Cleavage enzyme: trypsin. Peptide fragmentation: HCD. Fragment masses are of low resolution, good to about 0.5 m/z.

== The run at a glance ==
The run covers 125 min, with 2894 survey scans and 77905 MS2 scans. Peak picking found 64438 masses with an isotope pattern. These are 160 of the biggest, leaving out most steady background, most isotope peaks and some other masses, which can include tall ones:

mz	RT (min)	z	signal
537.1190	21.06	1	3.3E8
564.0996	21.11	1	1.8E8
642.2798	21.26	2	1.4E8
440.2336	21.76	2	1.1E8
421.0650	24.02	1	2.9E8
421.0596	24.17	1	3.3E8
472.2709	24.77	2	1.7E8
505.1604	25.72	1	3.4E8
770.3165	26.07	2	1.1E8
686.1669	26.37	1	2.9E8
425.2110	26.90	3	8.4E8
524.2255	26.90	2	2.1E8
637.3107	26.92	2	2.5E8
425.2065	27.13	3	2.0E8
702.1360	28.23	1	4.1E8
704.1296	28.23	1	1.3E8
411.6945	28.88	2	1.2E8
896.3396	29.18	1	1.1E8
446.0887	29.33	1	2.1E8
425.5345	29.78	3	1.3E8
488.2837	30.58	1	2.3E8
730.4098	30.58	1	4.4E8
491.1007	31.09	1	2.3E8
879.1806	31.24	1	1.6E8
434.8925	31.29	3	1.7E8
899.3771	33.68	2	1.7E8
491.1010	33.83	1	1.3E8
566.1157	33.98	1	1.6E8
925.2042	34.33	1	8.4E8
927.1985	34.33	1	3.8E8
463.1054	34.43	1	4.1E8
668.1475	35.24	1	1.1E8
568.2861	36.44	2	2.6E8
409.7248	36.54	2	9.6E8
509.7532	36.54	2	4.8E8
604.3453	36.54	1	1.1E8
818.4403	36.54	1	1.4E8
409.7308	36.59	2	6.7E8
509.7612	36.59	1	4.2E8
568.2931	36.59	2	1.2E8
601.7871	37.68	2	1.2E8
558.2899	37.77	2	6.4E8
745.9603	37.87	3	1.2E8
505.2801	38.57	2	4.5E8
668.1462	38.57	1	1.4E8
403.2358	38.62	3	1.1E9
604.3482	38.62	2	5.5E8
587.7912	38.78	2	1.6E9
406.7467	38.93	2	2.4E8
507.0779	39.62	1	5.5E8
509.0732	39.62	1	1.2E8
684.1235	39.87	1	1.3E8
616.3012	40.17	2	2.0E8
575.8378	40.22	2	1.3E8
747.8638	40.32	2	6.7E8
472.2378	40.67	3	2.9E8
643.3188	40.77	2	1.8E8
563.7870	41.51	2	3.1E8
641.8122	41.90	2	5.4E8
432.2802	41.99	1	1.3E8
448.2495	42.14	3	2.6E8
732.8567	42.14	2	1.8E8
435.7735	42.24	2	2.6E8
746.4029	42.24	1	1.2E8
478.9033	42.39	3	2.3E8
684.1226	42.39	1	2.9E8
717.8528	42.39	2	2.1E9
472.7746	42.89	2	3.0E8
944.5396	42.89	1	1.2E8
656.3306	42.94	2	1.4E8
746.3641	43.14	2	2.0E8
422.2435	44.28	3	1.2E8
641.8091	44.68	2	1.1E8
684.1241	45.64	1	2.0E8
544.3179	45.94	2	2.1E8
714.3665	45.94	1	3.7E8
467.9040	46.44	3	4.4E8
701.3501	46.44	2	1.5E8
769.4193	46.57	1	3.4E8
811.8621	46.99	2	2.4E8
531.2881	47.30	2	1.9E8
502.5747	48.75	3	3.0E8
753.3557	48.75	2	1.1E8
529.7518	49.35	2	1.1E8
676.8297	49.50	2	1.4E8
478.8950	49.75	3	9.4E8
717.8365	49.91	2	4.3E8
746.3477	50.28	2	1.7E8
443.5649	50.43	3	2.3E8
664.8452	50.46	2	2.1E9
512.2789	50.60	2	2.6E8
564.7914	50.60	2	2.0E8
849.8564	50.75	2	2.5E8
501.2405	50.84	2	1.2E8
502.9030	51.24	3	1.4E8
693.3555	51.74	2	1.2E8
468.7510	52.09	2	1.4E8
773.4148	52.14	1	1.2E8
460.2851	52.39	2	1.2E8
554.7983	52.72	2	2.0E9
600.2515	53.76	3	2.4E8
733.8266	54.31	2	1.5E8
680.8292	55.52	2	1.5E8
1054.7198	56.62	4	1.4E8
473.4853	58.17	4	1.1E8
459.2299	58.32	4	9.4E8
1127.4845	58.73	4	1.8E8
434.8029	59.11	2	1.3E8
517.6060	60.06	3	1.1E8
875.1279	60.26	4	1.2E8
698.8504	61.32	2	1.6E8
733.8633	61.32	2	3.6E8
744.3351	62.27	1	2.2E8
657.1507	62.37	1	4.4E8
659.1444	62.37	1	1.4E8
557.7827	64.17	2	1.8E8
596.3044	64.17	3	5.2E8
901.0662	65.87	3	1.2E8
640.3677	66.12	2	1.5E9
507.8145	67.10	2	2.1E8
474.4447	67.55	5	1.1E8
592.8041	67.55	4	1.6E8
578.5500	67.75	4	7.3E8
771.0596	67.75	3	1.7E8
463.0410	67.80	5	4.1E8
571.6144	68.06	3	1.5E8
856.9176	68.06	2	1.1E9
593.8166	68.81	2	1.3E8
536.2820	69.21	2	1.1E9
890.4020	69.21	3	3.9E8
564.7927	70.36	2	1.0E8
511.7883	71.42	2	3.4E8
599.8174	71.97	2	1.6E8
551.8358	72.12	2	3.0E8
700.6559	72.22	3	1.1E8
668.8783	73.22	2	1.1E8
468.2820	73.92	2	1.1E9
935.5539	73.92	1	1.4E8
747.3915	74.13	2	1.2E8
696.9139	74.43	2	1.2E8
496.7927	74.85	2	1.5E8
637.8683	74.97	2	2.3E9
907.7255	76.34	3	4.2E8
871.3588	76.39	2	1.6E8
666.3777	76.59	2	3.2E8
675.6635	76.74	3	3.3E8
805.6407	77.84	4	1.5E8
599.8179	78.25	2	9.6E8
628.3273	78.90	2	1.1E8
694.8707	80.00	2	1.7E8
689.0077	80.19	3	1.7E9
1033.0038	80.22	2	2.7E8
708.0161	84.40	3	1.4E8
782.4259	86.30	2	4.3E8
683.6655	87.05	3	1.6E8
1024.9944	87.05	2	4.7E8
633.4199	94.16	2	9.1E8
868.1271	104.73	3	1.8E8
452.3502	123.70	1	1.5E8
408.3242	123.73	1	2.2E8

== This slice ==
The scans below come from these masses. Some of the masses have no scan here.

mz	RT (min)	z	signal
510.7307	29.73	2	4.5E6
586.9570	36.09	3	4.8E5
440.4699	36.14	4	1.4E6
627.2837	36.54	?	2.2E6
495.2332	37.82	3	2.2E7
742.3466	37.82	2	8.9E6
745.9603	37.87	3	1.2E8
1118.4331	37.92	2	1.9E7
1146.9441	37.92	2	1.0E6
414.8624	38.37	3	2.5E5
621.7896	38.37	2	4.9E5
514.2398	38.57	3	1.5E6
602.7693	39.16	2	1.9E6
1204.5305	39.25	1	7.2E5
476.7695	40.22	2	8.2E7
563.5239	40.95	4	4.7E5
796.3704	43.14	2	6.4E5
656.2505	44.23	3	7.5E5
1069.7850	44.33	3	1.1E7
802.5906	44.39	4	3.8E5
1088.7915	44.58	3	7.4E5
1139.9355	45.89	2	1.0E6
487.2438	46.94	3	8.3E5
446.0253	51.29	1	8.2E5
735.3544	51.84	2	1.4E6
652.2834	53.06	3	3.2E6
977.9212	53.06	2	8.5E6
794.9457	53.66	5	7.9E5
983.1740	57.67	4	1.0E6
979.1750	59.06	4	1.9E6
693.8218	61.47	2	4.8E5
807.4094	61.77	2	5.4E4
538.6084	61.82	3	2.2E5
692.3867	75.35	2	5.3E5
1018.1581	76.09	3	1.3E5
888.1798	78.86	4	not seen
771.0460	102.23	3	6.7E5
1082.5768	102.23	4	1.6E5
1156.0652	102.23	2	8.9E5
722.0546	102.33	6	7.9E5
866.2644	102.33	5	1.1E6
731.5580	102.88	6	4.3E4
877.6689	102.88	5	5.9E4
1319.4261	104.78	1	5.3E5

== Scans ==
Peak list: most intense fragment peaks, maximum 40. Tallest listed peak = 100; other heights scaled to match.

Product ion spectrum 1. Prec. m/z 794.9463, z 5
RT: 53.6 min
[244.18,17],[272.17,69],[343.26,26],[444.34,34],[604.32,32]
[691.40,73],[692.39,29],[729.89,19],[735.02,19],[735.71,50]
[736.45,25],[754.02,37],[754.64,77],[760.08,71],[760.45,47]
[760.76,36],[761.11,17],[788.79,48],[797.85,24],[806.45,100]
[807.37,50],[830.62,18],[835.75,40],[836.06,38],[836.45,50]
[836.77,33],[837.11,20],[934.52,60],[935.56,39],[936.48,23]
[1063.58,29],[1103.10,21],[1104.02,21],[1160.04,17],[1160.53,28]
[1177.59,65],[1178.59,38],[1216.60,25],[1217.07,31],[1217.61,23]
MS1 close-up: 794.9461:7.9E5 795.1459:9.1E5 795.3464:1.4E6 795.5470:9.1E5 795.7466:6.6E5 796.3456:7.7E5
Interpretation: (+57.02)-MVQEQC(+57.02)C(+57.02)HNQLEELHC(+57.02)ATGINLANEQDSC(+57.02)TAPR, probability 10%; or MVQEQC(+57.02)C(+57.02)H(+57.02)NQLEELHC(+57.02)ATGINLANEQDSC(+57.02)TAPR, probability 10%; or MVQEQC(+57.02)C(+57.02)HNQLEELH(+57.02)C(+57.02)ATGINLANEQDSC(+57.02)TAPR, probability 5%
Assignments, assuming the first: y2 (272.17); y3 (343.26); y4 (444.34); y5 (604.32); y6 (691.40); y6 M+1 (692.39); y7 (806.45); y7 M+1 (807.37); y8 (934.52); y8 M+1 (935.56); y9 (1063.58); b17-H2O^2 (1104.02); y10-NH3 (1160.53); y10 (1177.59); y10 M+1 (1178.59); a9 (1216.60)

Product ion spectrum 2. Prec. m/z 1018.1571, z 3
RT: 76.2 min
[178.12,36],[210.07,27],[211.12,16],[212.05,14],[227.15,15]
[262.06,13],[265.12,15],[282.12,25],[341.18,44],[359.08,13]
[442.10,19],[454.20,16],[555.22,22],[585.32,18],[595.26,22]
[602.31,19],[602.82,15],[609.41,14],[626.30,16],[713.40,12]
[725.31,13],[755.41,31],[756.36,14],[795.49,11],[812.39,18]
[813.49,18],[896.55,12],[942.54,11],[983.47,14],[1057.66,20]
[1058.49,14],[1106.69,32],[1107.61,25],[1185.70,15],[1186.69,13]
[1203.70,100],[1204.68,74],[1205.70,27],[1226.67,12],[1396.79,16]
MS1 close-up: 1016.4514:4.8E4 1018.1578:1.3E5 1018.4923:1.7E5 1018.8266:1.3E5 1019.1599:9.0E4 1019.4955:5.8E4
Interpretation: SH(+57.02)C(+57.02)IAEIDKDAVPENLPPLTADFAEDK, probability 40%; or (+57.02)-SHC(+57.02)IAEIDKDAVPENLPPLTADFAEDK, probability 30%
Assignments, assuming the first: y2 (262.06); b2 (282.12); b3 (442.10); b4 (555.22); y11^2 (602.31); y5 (609.41); b5 (626.30); b6 (755.41); b6 M+1 (756.36); y7 (795.49); y8 (896.55); b8 (983.47); y10 (1106.69); y10 M+1 (1107.61); y11-H2O (1185.70); y11-H2O M+1 (1186.69); y11 (1203.70); y11 M+1 (1204.68); b10 (1226.67); b12 (1396.79)

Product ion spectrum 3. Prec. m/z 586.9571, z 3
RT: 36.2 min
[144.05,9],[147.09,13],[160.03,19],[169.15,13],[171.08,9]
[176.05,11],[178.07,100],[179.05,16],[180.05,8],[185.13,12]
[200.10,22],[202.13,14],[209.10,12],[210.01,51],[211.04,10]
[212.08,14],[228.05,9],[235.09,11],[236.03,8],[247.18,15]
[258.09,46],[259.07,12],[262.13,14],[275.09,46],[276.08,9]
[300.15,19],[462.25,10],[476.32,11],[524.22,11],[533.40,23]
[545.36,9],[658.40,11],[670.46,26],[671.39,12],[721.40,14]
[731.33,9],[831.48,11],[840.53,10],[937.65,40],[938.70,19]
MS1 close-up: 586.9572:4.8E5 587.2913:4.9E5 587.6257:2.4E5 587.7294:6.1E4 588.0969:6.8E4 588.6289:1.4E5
Interpretation: HHPSDFTPAVHASLDK, probability 99%
Assignments: y1 (147.09); a2 (247.18); y2 (262.13); b2 (275.09); y4 (462.25); y5 (533.40); b10^2 (545.36); y6 (670.46); y6 M+1 (671.39); b6 (721.40); y8 (840.53); y9 (937.65); y9 M+1 (938.70)

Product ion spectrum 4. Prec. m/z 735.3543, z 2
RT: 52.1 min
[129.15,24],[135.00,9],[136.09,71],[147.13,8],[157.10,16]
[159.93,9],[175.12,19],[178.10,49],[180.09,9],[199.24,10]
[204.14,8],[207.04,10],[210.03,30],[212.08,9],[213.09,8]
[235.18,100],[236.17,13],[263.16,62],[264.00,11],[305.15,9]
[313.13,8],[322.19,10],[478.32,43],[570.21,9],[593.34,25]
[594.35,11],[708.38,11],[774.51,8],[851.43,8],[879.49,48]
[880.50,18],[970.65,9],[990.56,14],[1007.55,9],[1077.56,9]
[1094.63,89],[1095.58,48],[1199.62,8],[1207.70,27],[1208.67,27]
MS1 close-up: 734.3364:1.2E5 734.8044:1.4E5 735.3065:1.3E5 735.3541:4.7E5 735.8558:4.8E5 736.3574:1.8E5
Interpretation: YVISQGNDDGVFR, probability 99%
Assignments: y1-H2O (157.10); y1 (175.12); a2 (235.18); b2 (263.16); y2-NH3 (305.15); y2 (322.19); y4 (478.32); y5 (593.34); y5 M+1 (594.35); y6 (708.38); y8 (879.49); y8 M+1 (880.50); y9-NH3 (990.56); y9 (1007.55); y10-NH3 (1077.56); y10 (1094.63); y10 M+1 (1095.58); y11 (1207.70)

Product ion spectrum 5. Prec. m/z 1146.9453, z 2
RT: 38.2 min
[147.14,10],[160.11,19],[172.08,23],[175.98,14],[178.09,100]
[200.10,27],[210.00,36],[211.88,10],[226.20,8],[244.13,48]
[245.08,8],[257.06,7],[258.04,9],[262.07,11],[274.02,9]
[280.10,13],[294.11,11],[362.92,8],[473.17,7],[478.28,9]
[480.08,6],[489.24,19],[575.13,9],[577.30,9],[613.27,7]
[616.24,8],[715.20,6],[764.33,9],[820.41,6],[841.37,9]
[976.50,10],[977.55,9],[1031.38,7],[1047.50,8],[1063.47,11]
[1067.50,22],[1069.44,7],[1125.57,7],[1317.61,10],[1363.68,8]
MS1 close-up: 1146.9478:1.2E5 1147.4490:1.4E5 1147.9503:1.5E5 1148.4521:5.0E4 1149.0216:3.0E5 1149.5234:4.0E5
Interpretation: (+57.02)-AAYDYC(+57.02)EHYSPDC(+57.02)DSSAPK, probability 70%
Assignments: y1 (147.14); a2 (172.08); b2 (200.10); y2-H2O (226.20); y2 (244.13); b3 (362.92); b4 (478.28); y5 (489.24); a5 (613.27); y7 (764.33); y9 (976.50); y17^2 (1047.50); y10 (1063.47); b8 (1067.50); b10 (1317.61); y12 (1363.68)

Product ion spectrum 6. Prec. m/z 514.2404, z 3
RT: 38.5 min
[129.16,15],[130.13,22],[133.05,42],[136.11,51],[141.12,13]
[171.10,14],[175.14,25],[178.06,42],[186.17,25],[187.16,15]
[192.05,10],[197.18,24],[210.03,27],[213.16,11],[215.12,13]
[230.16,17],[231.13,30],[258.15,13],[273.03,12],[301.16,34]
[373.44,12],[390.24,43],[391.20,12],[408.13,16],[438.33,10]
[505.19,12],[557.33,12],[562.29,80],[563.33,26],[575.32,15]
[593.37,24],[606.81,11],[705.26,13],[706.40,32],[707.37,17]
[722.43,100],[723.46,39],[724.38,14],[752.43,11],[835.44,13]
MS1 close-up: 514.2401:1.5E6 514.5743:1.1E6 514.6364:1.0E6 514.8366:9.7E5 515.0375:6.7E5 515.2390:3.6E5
Interpretation: (+57.02)-KDYELLC(+57.02)GDNTR, probability 55%; or KD(+57.02)YELLC(+57.02)GDNTR, probability 15%; or K(+57.02)DYELLC(+57.02)GDNTR, probability 5%
Assignments, assuming the first: immonium Y (136.11); y1 (175.14); b1 (186.17); y2-H2O (258.15); b2 (301.16); y3 (390.24); y3 M+1 (391.20); y4 (505.19); y5 (562.29); y5 M+1 (563.33); b4-H2O (575.32); b4 (593.37); y6-NH3 (705.26); b5 (706.40); b5 M+1 (707.37); y6 (722.43); y6 M+1 (723.46); y7 (835.44)

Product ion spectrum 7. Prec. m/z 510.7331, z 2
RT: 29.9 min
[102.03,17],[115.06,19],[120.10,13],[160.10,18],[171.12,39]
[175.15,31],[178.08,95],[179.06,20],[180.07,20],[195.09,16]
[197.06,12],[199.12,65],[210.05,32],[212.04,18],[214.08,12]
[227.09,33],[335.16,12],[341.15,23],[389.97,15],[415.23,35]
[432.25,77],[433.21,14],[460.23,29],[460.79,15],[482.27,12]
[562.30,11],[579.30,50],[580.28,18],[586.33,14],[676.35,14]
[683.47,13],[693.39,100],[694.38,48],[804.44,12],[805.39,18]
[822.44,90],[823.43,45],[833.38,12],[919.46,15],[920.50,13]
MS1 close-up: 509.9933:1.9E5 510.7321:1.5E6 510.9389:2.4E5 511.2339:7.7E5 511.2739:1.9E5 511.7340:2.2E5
Interpretation: TPENFPC(+57.02)R, probability 99%
Assignments: immonium F (120.10); a2 (171.12); y1 (175.15); b2 (199.12); y2 (335.16); y3-NH3 (415.23); y3 (432.25); y3 M+1 (433.21); y7^2 (460.23); y4-NH3 (562.30); y4 (579.30); y4 M+1 (580.28); y5-NH3 (676.35); y5 (693.39); y5 M+1 (694.38); y6-H2O (804.44); y6-NH3 (805.39); y6 (822.44); y6 M+1 (823.43); y7 (919.46)

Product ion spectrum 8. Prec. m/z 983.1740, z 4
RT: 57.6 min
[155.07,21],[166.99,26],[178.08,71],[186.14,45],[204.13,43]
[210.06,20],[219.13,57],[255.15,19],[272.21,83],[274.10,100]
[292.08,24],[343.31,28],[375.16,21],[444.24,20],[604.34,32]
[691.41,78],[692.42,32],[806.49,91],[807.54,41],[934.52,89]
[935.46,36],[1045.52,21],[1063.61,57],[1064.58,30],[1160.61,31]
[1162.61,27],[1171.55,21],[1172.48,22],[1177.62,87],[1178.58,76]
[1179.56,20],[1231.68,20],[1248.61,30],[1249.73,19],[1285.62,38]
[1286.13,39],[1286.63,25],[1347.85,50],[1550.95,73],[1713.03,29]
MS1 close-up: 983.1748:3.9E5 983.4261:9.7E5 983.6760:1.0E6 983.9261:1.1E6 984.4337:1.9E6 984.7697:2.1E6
Interpretation: M(+15.99)VQEQC(+57.02)C(+57.02)HNQLEELHC(+57.02)ATGINLANEQDSC(+57.02)TAPR, probability 90%
Assignments: a2 (219.13); y2-NH3 (255.15); y2 (272.21); y3 (343.31); b3 (375.16); y4 (444.24); y5 (604.34); y6 (691.41); y6 M+1 (692.42); y7 (806.49); y7 M+1 (807.54); y8 (934.52); y8 M+1 (935.46); y9-H2O (1045.52); y9 (1063.61); y9 M+1 (1064.58); b19-H2O^2 (1162.61); b19^2 (1171.55); y10 (1177.62); y10 M+1 (1178.58); y11-NH3 (1231.68); y11 (1248.61); y11 M+1 (1249.73)

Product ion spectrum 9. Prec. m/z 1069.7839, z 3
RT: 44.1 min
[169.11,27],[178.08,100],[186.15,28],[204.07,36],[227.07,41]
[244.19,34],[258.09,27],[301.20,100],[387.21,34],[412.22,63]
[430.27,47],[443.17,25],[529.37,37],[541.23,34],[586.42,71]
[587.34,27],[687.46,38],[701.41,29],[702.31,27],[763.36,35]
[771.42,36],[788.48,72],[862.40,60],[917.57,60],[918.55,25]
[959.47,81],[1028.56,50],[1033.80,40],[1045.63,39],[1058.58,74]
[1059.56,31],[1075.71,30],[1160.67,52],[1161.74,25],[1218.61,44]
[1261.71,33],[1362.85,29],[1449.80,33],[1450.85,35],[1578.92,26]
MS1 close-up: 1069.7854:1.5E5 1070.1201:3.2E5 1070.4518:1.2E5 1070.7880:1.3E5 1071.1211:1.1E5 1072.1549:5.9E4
Interpretation: VPTDEC(+57.02)C(+57.02)PVC(+57.02)PEGQESTTDQETTGVEGPK, probability 99%
Assignments: a2 (169.11); y2 (244.19); y3 (301.20); y4 (430.27); y5 (529.37); y6 (586.42); y6 M+1 (587.34); y7 (687.46); y8 (788.48); b7 (862.40); y9 (917.57); y9 M+1 (918.55); b8 (959.47); y10-NH3 (1028.56); y10 (1045.63); b9 (1058.58); b9 M+1 (1059.56); y20^2 (1075.71); y11 (1160.67); y11 M+1 (1161.74); b10 (1218.61); y12 (1261.71); y13 (1362.85); y14 (1449.80); y14 M+1 (1450.85); y15 (1578.92)

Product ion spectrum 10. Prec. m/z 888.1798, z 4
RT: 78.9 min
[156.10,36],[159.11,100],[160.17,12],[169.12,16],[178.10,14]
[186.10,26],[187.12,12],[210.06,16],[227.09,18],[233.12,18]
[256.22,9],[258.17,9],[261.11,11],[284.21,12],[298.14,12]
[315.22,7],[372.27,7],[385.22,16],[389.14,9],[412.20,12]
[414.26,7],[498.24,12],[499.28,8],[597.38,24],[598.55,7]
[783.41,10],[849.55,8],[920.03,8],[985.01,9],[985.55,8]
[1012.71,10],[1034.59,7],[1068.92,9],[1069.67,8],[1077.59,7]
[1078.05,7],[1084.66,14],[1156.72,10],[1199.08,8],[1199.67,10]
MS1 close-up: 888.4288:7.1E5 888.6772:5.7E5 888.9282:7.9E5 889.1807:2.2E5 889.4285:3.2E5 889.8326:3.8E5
Interpretation: GQWPWQVSINHHGTHVC(+57.02)GGSLVSNQWVLSAAH, probability 90%
Assignments: y1 (156.10); immonium W (159.11); b2-NH3 (169.12); b2 (186.10); y2 (227.09); y3 (298.14); b3 (372.27); y4 (385.22); y5 (498.24); y6 (597.38); y6 M+1 (598.55); y7 or b6 (783.41)

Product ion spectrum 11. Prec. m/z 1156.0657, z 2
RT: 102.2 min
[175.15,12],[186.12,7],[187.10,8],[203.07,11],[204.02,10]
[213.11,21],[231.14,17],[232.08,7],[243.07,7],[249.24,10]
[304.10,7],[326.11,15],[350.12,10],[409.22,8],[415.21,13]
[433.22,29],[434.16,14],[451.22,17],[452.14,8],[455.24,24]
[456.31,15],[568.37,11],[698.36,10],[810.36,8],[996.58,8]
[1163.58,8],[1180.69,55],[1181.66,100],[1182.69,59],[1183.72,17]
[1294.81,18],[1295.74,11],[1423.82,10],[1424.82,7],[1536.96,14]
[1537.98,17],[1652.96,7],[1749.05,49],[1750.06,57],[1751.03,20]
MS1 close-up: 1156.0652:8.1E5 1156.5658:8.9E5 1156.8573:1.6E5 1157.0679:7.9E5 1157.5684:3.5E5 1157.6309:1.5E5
Interpretation: SDFTLPDLELPSWLSTGNYR, probability 90%
Assignments: y1 (175.15); b2-NH3 (186.12); b2 (203.07); b3 (350.12); b4-H2O (433.22); b4 (451.22); y7 (810.36); y8 (996.58); y10-NH3 (1163.58); y10 (1180.69)

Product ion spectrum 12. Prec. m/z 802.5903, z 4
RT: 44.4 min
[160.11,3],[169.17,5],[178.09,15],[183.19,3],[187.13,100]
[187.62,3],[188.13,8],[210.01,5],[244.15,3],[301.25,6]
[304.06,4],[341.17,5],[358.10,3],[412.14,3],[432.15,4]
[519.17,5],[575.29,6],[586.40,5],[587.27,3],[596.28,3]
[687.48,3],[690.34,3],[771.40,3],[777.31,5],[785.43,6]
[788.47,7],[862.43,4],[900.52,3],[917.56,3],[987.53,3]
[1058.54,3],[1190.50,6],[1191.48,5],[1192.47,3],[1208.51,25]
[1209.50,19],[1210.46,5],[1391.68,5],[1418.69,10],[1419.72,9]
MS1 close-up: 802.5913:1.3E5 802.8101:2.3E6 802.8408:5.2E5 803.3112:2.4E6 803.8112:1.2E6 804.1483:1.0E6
Same neutral mass as scan 9, in a different charge state and at about the same time. The peaks in common include that scan's b7, b9, y2, y3, y6, y7, y8 and y9.
Interpretation: VPTDEC(+57.02)C(+57.02)PVC(+57.02)PEGQESTTDQETTGVEGPK, probability 90%
Assignments: a2 (169.17); y2 (244.15); y3 (301.25); y6 (586.40); y7 (687.48); y8-NH3 (771.40); y8 (788.47); b7 (862.43); y9-NH3 (900.52); y9 (917.56); b9 (1058.54); a10 (1190.50)

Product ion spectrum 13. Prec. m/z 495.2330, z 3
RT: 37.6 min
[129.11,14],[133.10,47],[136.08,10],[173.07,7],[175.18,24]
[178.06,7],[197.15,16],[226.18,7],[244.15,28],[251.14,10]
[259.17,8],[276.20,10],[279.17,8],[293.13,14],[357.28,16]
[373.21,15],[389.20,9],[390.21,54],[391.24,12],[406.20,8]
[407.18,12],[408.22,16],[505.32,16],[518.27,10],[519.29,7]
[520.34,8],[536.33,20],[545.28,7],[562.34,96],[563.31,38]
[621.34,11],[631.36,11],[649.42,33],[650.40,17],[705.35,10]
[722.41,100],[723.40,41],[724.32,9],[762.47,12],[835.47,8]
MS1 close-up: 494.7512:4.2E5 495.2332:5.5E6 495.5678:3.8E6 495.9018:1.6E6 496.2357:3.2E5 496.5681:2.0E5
Interpretation: KDYELLC(+57.02)GDNTR, probability 99%
Assignments: immonium Y (136.08); y1 (175.18); b2-H2O (226.18); b2 (244.15); y2-NH3 (259.17); y2 (276.20); b3-H2O (389.20); y3 (390.21); y3 M+1 (391.24); b3 (407.18); y4 (505.32); b4-H2O (518.27); b4 (536.33); y5-NH3 (545.28); y5 (562.34); y5 M+1 (563.31); b5-H2O (631.36); b5 (649.42); b5 M+1 (650.40); y6-NH3 (705.35); y6 (722.41); y6 M+1 (723.40); b6 (762.47); y7 (835.47)

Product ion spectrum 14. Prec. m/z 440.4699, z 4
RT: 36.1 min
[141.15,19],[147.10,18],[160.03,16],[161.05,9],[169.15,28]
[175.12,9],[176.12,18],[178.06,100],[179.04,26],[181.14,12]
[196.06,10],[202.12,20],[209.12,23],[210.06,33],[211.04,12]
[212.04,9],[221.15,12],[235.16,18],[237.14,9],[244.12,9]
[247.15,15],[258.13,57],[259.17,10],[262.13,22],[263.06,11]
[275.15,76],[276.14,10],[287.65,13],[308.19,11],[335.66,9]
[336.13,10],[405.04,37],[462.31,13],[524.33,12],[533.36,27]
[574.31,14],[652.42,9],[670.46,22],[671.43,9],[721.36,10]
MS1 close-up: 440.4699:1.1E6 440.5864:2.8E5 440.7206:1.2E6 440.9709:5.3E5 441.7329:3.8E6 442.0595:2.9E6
The same neutral mass as scan 3, in a different charge state and at about the same time. The peaks in common include scan 3's b2, b6, y1, y2, y4, y5 and y6.
Interpretation: HHPSDFTPAVHASLDK, probability 99%
Assignments: y1 (147.10); a2 (247.15); y2 (262.13); b2 (275.15); b5^2 (287.65); y4 (462.31); y5 (533.36); b5 (574.31); y6-H2O (652.42); y6 (670.46); y6 M+1 (671.43); b6 (721.36)

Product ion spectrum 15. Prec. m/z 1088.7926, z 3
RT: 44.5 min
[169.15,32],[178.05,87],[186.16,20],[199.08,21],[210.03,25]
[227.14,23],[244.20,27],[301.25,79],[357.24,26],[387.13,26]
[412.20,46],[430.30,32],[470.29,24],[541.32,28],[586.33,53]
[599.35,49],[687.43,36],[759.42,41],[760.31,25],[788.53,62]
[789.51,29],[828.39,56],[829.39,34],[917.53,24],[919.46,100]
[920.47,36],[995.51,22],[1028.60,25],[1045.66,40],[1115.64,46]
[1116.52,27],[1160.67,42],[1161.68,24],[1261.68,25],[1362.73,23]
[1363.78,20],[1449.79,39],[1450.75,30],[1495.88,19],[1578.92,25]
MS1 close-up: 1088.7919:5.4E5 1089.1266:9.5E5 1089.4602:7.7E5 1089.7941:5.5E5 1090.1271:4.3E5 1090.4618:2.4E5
Compared with scan 12, the neutral mass is about 57.02 Da heavier. Shared peaks include that scan's y2, y3, y6, y7, y8 and y9. Moved by the same mass: that scan's b7 to 919.46, b9 to 1115.64.
Interpretation: (+57.02)-VPTDEC(+57.02)C(+57.02)PVC(+57.02)PEGQESTTDQETTGVEGPK, probability 65%
Assignments: y2 (244.20); y3 (301.25); y4 (430.30); b4 (470.29); y6 (586.33); b5 (599.35); y7 (687.43); b6 (759.42); b6 M+1 (760.31); y8 (788.53); y8 M+1 (789.51); y9 (917.53); b7 (919.46); b7 M+1 (920.47); y19^2 (995.51); y10-NH3 (1028.60); y10 (1045.66); b9 (1115.64); b9 M+1 (1116.52); y11 (1160.67); y11 M+1 (1161.68); y12 (1261.68); y13 (1362.73); y13 M+1 (1363.78); y14 (1449.79); y14 M+1 (1450.75); y15 (1578.92)

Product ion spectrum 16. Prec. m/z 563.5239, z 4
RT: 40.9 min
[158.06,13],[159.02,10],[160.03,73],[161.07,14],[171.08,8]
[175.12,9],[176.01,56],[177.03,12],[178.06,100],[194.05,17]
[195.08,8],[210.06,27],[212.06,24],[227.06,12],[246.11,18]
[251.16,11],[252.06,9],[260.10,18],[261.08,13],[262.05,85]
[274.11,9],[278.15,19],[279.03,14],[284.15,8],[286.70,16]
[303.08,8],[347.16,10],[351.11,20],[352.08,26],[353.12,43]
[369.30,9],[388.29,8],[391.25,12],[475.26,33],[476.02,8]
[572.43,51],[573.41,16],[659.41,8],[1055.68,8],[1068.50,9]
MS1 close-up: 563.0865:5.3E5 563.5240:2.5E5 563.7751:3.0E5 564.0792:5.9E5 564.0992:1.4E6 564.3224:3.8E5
Interpretation: C(+57.02)IIHAENDDKPEGLSPSVNR, probability 90%
Assignments: y1-NH3 (158.06); y1 (175.12); a2 (246.11); b2 (274.11); y5^2 (286.70); b3-H2O (369.30); y3 (388.29); y4 (475.26); y5 (572.43); y5 M+1 (573.41); y6 (659.41); y10 (1055.68); b9 (1068.50)

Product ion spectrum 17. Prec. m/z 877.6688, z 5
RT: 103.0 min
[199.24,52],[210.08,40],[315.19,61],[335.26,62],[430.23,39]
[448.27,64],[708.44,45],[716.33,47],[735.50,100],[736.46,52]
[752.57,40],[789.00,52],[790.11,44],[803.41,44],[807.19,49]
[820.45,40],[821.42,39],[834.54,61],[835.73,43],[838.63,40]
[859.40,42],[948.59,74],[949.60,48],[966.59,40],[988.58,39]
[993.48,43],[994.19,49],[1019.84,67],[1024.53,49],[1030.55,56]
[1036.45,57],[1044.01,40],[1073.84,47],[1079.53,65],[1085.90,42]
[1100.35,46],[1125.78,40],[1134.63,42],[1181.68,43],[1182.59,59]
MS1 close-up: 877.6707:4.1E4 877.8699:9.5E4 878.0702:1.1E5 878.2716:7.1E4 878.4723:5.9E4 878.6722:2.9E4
Interpretation: LLSH(+57.02)SLLVTLAC(+57.02)HHPSDFTPAVHASLDKFLANVSTVLTSK, probability 35%
Assignments: a2 (199.24); y3 (335.26); y4 (448.27); b6 (708.44); y7 (735.50); y7 M+1 (736.46); b14^2 (820.45); y8 (834.54); y9 (948.59); y9 M+1 (949.60); b27^3 (993.48)

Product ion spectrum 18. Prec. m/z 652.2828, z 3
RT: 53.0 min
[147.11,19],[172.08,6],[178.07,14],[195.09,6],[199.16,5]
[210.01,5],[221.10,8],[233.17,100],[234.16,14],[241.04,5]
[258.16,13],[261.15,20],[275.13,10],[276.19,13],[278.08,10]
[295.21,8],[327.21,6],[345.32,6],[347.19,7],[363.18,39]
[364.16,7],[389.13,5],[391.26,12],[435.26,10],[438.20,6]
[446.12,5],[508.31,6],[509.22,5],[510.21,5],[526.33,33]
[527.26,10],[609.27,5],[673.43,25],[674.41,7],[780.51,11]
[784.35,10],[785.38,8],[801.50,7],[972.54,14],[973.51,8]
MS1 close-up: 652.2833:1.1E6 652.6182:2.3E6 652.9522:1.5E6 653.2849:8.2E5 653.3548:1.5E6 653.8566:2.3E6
Interpretation: FIYGGC(+57.02)NGNGNQFYSEK, probability 99%
Assignments: y1 (147.11); a2 (233.17); y2-H2O (258.16); b2 (261.15); y2 (276.19); y3-H2O (345.32); y3 (363.18); y3 M+1 (364.16); b8^2 (435.26); y4-H2O (508.31); y4 (526.33); y4 M+1 (527.26); y5 (673.43); y5 M+1 (674.41); y6-NH3 or a7 (784.35); y6 (801.50); y8 (972.54); y8 M+1 (973.51)

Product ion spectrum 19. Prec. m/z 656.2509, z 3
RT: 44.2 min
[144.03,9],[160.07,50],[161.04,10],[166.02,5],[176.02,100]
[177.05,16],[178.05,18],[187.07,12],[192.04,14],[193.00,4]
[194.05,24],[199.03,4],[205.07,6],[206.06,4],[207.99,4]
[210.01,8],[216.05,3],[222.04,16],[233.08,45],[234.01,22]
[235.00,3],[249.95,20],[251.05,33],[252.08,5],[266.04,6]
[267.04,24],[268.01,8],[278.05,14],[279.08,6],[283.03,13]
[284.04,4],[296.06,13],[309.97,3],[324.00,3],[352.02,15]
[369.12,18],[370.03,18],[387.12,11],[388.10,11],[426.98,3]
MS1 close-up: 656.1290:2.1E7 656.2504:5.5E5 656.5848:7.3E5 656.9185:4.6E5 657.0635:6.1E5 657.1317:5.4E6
Interpretation: C(+57.02)YC(+57.02)DAAHC(+57.02)VATGYMC(+57.02)K, probability 60%
Assignments: a2 (296.06); b2 (324.00)

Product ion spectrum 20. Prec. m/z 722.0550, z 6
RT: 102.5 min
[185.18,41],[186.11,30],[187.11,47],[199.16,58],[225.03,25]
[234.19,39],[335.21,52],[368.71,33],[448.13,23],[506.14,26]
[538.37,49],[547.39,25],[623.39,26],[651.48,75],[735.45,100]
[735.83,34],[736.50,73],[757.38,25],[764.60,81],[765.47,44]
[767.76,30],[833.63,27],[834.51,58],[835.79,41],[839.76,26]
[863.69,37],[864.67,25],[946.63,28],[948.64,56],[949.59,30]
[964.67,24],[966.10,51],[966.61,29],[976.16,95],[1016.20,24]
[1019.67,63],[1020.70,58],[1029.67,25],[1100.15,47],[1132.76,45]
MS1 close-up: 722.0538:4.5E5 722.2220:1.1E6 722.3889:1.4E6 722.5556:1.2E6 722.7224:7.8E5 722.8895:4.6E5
Interpretation: LLSHSLLVTLAC(+57.02)HHPSDFTPAVHASLDKFLANVSTVLTSK, probability 90%
Assignments: y4^2 (225.03); y2 (234.19); y3 (335.21); b5 (538.37); y5 (547.39); a6 (623.39); b6 (651.48); y7 (735.45); b7 (764.60); b7 M+1 (765.47); y8 (834.51); b8 (863.69); b8 M+1 (864.67); b9-H2O (946.63); y9 (948.64); y9 M+1 (949.59); b9 (964.67); y18^2 (966.10); y10 (1019.67); y11 (1132.76)

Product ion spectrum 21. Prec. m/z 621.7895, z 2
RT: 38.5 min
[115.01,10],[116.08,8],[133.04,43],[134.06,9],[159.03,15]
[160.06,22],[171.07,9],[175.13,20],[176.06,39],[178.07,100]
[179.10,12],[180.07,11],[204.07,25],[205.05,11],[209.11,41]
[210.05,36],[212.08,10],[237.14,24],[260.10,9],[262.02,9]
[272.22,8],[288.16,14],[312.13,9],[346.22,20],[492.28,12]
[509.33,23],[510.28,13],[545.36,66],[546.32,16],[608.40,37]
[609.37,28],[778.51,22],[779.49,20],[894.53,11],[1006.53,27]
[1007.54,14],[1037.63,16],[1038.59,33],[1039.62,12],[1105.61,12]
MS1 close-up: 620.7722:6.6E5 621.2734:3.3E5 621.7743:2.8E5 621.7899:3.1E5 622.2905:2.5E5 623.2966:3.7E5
Interpretation: HVC(+57.02)VSDPLC(+57.02)R, probability 90%
Assignments: y1 (175.13); a2 (209.11); b2 (237.14); y4 (545.36); y4 M+1 (546.32); y8 (1006.53); y8 M+1 (1007.54); y9 (1105.61)

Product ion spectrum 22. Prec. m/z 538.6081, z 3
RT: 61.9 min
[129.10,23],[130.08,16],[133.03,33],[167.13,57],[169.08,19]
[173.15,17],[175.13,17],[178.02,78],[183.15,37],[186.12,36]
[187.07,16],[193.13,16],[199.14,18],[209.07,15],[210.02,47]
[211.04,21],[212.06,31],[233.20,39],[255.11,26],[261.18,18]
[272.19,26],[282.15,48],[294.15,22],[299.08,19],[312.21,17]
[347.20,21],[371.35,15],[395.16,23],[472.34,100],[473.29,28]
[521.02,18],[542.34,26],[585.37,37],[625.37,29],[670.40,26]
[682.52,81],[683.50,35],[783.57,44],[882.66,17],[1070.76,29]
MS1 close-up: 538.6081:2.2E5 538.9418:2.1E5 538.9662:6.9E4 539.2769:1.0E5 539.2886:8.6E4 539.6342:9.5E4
Interpretation: GHSLFTC(+57.02)EPITVPR, probability 99%
Assignments: a2 (167.13); y1 (175.13); y3^2 (186.12); y2-NH3 (255.11); y2 (272.19); b3 (282.15); y3 (371.35); b4 (395.16); y4 (472.34); y4 M+1 (473.29); b5 (542.34); y5 (585.37); b6-H2O (625.37); y6 (682.52); y6 M+1 (683.50)

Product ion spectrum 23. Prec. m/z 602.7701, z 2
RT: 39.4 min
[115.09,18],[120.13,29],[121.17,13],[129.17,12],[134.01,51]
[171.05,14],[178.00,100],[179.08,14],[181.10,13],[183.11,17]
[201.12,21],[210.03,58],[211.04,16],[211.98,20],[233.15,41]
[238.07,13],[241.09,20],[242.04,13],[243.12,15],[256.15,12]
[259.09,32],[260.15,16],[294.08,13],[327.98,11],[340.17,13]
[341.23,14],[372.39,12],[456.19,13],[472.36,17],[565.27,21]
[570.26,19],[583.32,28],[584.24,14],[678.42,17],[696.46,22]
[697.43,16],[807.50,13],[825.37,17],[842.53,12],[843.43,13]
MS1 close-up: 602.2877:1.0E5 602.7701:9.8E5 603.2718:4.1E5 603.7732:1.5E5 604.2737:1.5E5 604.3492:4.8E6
Interpretation: GGSGSGPTIEEVD, probability 90%
Assignments: b2 (115.09); y1 (134.01); y2 (233.15); b4-H2O (241.09); b4 (259.09); b8-H2O (583.32); b9-H2O (696.46); b10-H2O (825.37); b10 (843.43)

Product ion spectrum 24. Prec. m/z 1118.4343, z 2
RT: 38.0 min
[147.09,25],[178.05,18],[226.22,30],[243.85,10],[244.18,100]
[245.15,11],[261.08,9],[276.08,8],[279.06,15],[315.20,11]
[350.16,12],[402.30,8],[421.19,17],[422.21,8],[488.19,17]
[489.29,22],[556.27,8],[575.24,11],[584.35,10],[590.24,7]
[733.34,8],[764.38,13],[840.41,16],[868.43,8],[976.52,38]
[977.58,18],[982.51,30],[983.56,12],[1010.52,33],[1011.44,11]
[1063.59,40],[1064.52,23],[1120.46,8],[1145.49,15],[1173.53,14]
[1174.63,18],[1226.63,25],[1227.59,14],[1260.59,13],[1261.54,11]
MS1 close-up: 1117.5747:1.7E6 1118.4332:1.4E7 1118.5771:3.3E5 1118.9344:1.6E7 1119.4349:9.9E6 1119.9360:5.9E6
Interpretation: AAYDYC(+57.02)EHYSPDC(+57.02)DSSAPK, probability 99%
Assignments: y1 (147.09); y2-H2O (226.22); y2 (244.18); y3 (315.20); y4 (402.30); b4 (421.19); y5 (489.29); a5 (556.27); b5 (584.35); y7 (764.38); y9 (976.52); y9 M+1 (977.58); a8 (982.51); b8 (1010.52); b8 M+1 (1011.44); y10 (1063.59); y10 M+1 (1064.52); a9 (1145.49); b9 (1173.53); y11 (1226.63); y11 M+1 (1227.59); b10 (1260.59); b10 M+1 (1261.54)

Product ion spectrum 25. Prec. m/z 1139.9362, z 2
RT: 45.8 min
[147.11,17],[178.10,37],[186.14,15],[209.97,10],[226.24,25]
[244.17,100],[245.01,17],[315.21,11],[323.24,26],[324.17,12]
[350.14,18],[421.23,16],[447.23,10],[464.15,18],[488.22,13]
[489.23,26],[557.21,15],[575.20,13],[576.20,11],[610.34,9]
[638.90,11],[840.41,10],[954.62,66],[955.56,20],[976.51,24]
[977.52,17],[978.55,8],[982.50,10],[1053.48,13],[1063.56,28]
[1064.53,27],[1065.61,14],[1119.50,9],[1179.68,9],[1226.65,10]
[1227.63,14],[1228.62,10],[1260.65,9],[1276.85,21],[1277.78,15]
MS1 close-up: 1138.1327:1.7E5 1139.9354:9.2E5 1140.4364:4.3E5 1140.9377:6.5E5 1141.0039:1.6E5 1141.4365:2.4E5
Against scan 24, this peptide measures about 43.00 Da heavier. The peaks in common include scan 24's y1, y2, y3, y5, y9, y10 and y11. Shifted by that mass: that scan's b4 to 464.15, b8 to 1053.48.
Interpretation: (+43.01)-AAYDYC(+57.02)EHYSPDC(+57.02)DSSAPK, probability 85%
Assignments: y1 (147.11); b2 (186.14); y2-H2O (226.24); y2 (244.17); y3 (315.21); b4 (464.15); y5 (489.23); y9 (976.51); y9 M+1 (977.52); b8 (1053.48); y10 (1063.56); y11 (1226.65)

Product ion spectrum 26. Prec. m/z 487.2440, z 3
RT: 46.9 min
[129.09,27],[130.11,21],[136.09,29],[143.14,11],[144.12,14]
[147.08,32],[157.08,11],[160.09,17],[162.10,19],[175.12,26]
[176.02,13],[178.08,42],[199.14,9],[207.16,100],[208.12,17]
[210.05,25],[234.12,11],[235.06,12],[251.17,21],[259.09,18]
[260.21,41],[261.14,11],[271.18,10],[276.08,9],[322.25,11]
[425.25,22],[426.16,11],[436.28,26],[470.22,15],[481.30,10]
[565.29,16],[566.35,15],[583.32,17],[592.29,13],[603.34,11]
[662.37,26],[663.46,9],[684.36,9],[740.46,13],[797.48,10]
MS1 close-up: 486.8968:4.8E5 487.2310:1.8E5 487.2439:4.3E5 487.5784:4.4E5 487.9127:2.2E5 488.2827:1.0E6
Interpretation: SFSNGVQHLDDLK, probability 99%
Assignments: y1-H2O (129.09); y1 (147.08); a2 (207.16); b2 (235.06); y2 (260.21); b3 (322.25); b4 (436.28); p-H2O^3 (481.30); b6 (592.29); y5 (603.34); y6 (740.46)

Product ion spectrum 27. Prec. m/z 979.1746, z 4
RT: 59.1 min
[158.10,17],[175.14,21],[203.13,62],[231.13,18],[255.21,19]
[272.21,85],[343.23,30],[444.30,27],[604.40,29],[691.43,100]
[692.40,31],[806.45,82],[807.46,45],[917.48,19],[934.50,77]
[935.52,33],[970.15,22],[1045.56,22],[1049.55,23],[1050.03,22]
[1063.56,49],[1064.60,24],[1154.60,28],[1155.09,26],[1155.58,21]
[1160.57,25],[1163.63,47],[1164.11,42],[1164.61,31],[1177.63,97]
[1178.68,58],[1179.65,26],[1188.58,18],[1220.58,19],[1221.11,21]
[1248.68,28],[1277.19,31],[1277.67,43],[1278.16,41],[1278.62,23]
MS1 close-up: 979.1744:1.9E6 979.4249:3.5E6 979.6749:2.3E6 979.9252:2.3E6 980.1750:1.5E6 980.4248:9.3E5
Against scan 8, this peptide measures about 16.00 Da lighter. The peaks in common include that scan's y4, y5, y6, y7, y8, y9, y10 and y11. Shifted by that mass, divided by the ion's charge: scan 8's b19^2 to 1163.63.
Interpretation: MVQEQC(+57.02)C(+57.02)HNQLEELHC(+57.02)ATGINLANEQDSC(+57.02)TAPR, probability 90%
Assignments: y1-NH3 (158.10); y1 (175.14); a2 (203.13); b2 (231.13); y2-NH3 (255.21); y2 (272.21); y3 (343.23); y4 (444.30); y5 (604.40); y6 (691.43); y6 M+1 (692.40); y7 (806.45); y7 M+1 (807.46); y8-NH3 (917.48); y8 (934.50); y8 M+1 (935.52); y9-H2O (1045.56); y9 (1063.56); y9 M+1 (1064.60); b19-H2O^2 (1154.60); y10-NH3 (1160.57); b19^2 (1163.63); y10 (1177.63); y10 M+1 (1178.68); y11 (1248.68); b21^2 (1277.19)

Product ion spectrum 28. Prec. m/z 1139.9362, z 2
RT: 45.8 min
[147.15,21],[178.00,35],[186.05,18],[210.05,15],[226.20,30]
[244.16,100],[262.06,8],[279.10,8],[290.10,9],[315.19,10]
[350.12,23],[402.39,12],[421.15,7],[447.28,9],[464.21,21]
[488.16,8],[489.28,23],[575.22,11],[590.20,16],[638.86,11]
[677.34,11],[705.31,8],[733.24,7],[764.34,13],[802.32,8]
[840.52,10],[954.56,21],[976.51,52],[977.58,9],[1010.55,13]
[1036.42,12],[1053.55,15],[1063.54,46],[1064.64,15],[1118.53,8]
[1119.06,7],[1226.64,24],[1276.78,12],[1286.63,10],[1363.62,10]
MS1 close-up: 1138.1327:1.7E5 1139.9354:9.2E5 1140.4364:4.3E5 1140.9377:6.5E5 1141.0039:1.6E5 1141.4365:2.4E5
Same precursor as scan 25 and at about the same time. Shared peaks include that scan's b8, y1, y2, y3, y5, y9, y10 and y11.
Interpretation: (+43.01)-AAYDYC(+57.02)EHYSPDC(+57.02)DSSAPK, probability 80%
Assignments: y1 (147.15); b2 (186.05); y2-H2O (226.20); y2 (244.16); y3 (315.19); y4 (402.39); b4 (464.21); y5 (489.28); y7 (764.34); y9 (976.51); y9 M+1 (977.58); b8 (1053.55); y10 (1063.54); y10 M+1 (1064.64); y11 (1226.64); y12 (1363.62)

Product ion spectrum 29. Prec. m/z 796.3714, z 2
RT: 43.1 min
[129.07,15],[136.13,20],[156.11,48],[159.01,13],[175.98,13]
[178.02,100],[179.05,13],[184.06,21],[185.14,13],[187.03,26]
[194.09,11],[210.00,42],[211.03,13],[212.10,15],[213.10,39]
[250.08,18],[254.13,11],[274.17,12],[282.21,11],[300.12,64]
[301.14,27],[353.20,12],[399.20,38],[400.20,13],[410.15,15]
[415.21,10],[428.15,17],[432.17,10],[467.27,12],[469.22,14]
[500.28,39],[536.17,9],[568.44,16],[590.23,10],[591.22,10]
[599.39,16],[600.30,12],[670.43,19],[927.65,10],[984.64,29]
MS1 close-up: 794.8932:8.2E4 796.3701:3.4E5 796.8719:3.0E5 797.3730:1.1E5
Interpretation: GSGENYGGTVAVTVSGH, probability 99%
Assignments: immonium Y (136.13); y1 (156.11); b3-H2O (184.06); y2 (213.10); y3-H2O (282.21); y3 (300.12); y4 (399.20); y4 M+1 (400.20); b5-NH3 (428.15); y5 (500.28); b6-H2O (590.23); y6 (599.39); y7 (670.43); y10 (927.65); y11 (984.64)

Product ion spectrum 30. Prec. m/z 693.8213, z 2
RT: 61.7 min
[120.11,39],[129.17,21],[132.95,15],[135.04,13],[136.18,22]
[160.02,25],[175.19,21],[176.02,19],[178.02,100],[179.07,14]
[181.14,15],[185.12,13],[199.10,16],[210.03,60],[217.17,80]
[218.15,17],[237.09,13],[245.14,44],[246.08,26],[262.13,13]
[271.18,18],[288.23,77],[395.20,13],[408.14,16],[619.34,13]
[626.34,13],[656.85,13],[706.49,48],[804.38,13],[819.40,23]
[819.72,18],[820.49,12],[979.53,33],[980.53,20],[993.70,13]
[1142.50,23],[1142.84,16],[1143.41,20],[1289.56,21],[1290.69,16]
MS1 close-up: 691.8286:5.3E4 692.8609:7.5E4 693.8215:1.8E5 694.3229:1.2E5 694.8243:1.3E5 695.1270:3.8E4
Interpretation: PFYC(+57.02)LSSEDLR, probability 99%
Assignments: immonium F (120.11); immonium Y (136.18); y1 (175.19); a2 (217.17); b2 (245.14); y2-NH3 (271.18); y2 (288.23); b3 (408.14); y5 (619.34); y6 (706.49); y7 (819.40); y8 (979.53); y8 M+1 (980.53); y9 (1142.50); y10 (1289.56); y10 M+1 (1290.69)

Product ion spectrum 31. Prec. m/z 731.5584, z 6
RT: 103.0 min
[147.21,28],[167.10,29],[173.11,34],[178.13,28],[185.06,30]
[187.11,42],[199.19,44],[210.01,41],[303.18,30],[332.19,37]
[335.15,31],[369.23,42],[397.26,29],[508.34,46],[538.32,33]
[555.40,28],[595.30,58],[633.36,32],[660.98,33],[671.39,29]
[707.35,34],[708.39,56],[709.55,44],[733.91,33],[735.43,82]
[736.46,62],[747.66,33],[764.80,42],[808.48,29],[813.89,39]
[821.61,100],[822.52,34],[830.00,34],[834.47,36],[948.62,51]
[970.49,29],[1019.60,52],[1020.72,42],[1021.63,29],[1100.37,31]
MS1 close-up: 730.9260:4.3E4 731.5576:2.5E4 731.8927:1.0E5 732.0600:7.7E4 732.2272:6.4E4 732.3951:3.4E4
Interpretation: (+57.02)-LLSHSLLVTLAC(+57.02)HHPSDFTPAVHASLDKFLANVSTVLTSK, probability 25%; or LLSH(+57.02)SLLVTLAC(+57.02)HHPSDFTPAVHASLDKFLANVSTVLTSK, probability 15%
Assignments, assuming the first: y1 (147.21); y3 (335.15); b4 (508.34); b5 (595.30); b6 (708.39); y7 (735.43); b7 (821.61); b7 M+1 (822.52); y8 (834.47); y9 (948.62); b17^2 (970.49); y10 (1019.60); y10 M+1 (1020.72)

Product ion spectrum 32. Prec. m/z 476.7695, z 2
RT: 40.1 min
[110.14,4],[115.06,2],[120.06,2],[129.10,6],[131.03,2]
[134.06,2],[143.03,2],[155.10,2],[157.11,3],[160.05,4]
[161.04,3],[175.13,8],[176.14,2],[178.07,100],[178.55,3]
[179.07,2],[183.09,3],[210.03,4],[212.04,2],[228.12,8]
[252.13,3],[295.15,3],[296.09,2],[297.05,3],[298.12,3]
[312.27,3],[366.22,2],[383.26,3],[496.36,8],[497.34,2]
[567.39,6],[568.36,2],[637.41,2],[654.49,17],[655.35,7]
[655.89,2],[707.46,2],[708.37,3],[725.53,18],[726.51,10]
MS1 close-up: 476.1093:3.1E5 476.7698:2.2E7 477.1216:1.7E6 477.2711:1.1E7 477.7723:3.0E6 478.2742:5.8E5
Interpretation: AGVASALAHR, probability 99%
Assignments: immonium H (110.14); b2 (129.10); y1-H2O (157.11); y1 (175.13); b3 (228.12); y2-NH3 (295.15); y2 (312.27); y3 (383.26); y4 (496.36); y4 M+1 (497.34); y5 (567.39); y5 M+1 (568.36); y6-NH3 (637.41); y6 (654.49); y6 M+1 (655.35); y7-H2O (707.46); y7-NH3 (708.37); y7 (725.53); y7 M+1 (726.51)

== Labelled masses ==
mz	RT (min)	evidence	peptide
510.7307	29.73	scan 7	TPENFPC(+57.02)R
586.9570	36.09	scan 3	HHPSDFTPAVHASLDK
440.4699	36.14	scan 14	HHPSDFTPAVHASLDK
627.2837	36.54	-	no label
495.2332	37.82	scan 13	KDYELLC(+57.02)GDNTR
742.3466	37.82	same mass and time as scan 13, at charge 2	KDYELLC(+57.02)GDNTR
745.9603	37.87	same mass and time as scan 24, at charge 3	AAYDYC(+57.02)EHYSPDC(+57.02)DSSAPK
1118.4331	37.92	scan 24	AAYDYC(+57.02)EHYSPDC(+57.02)DSSAPK
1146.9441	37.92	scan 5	(+57.02)-AAYDYC(+57.02)EHYSPDC(+57.02)DSSAPK (uncertain)
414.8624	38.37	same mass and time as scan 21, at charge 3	HVC(+57.02)VSDPLC(+57.02)R
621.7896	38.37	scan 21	HVC(+57.02)VSDPLC(+57.02)R
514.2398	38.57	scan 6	(+57.02)-KDYELLC(+57.02)GDNTR (uncertain)
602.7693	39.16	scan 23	GGSGSGPTIEEVD
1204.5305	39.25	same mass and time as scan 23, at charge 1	GGSGSGPTIEEVD
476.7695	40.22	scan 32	AGVASALAHR
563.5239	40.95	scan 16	C(+57.02)IIHAENDDKPEGLSPSVNR
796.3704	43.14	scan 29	GSGENYGGTVAVTVSGH
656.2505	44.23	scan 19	C(+57.02)YC(+57.02)DAAHC(+57.02)VATGYMC(+57.02)K (uncertain)
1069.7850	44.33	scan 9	VPTDEC(+57.02)C(+57.02)PVC(+57.02)PEGQESTTDQETTGVEGPK
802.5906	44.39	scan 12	VPTDEC(+57.02)C(+57.02)PVC(+57.02)PEGQESTTDQETTGVEGPK
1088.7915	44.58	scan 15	(+57.02)-VPTDEC(+57.02)C(+57.02)PVC(+57.02)PEGQESTTDQETTGVEGPK (uncertain)
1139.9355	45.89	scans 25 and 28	(+43.01)-AAYDYC(+57.02)EHYSPDC(+57.02)DSSAPK
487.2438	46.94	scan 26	SFSNGVQHLDDLK
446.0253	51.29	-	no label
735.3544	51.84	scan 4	YVISQGNDDGVFR
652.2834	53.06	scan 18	FIYGGC(+57.02)NGNGNQFYSEK
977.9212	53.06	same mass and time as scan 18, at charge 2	FIYGGC(+57.02)NGNGNQFYSEK
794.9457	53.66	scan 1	(+57.02)-MVQEQC(+57.02)C(+57.02)HNQLEELHC(+57.02)ATGINLANEQDSC(+57.02)TAPR (only a guess)
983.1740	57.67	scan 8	M(+15.99)VQEQC(+57.02)C(+57.02)HNQLEELHC(+57.02)ATGINLANEQDSC(+57.02)TAPR
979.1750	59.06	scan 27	MVQEQC(+57.02)C(+57.02)HNQLEELHC(+57.02)ATGINLANEQDSC(+57.02)TAPR
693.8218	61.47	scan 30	PFYC(+57.02)LSSEDLR
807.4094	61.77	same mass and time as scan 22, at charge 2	GHSLFTC(+57.02)EPITVPR
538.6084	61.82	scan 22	GHSLFTC(+57.02)EPITVPR
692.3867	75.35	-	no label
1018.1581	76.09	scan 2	SH(+57.02)C(+57.02)IAEIDKDAVPENLPPLTADFAEDK (only a guess)
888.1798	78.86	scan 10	GQWPWQVSINHHGTHVC(+57.02)GGSLVSNQWVLSAAH
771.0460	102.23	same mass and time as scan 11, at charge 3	SDFTLPDLELPSWLSTGNYR
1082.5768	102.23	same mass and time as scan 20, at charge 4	LLSHSLLVTLAC(+57.02)HHPSDFTPAVHASLDKFLANVSTVLTSK
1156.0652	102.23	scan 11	SDFTLPDLELPSWLSTGNYR
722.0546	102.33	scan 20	LLSHSLLVTLAC(+57.02)HHPSDFTPAVHASLDKFLANVSTVLTSK
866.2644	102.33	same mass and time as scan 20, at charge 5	LLSHSLLVTLAC(+57.02)HHPSDFTPAVHASLDKFLANVSTVLTSK
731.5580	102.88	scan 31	(+57.02)-LLSHSLLVTLAC(+57.02)HHPSDFTPAVHASLDKFLANVSTVLTSK (only a guess)
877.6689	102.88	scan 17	LLSH(+57.02)SLLVTLAC(+57.02)HHPSDFTPAVHASLDKFLANVSTVLTSK (only a guess)
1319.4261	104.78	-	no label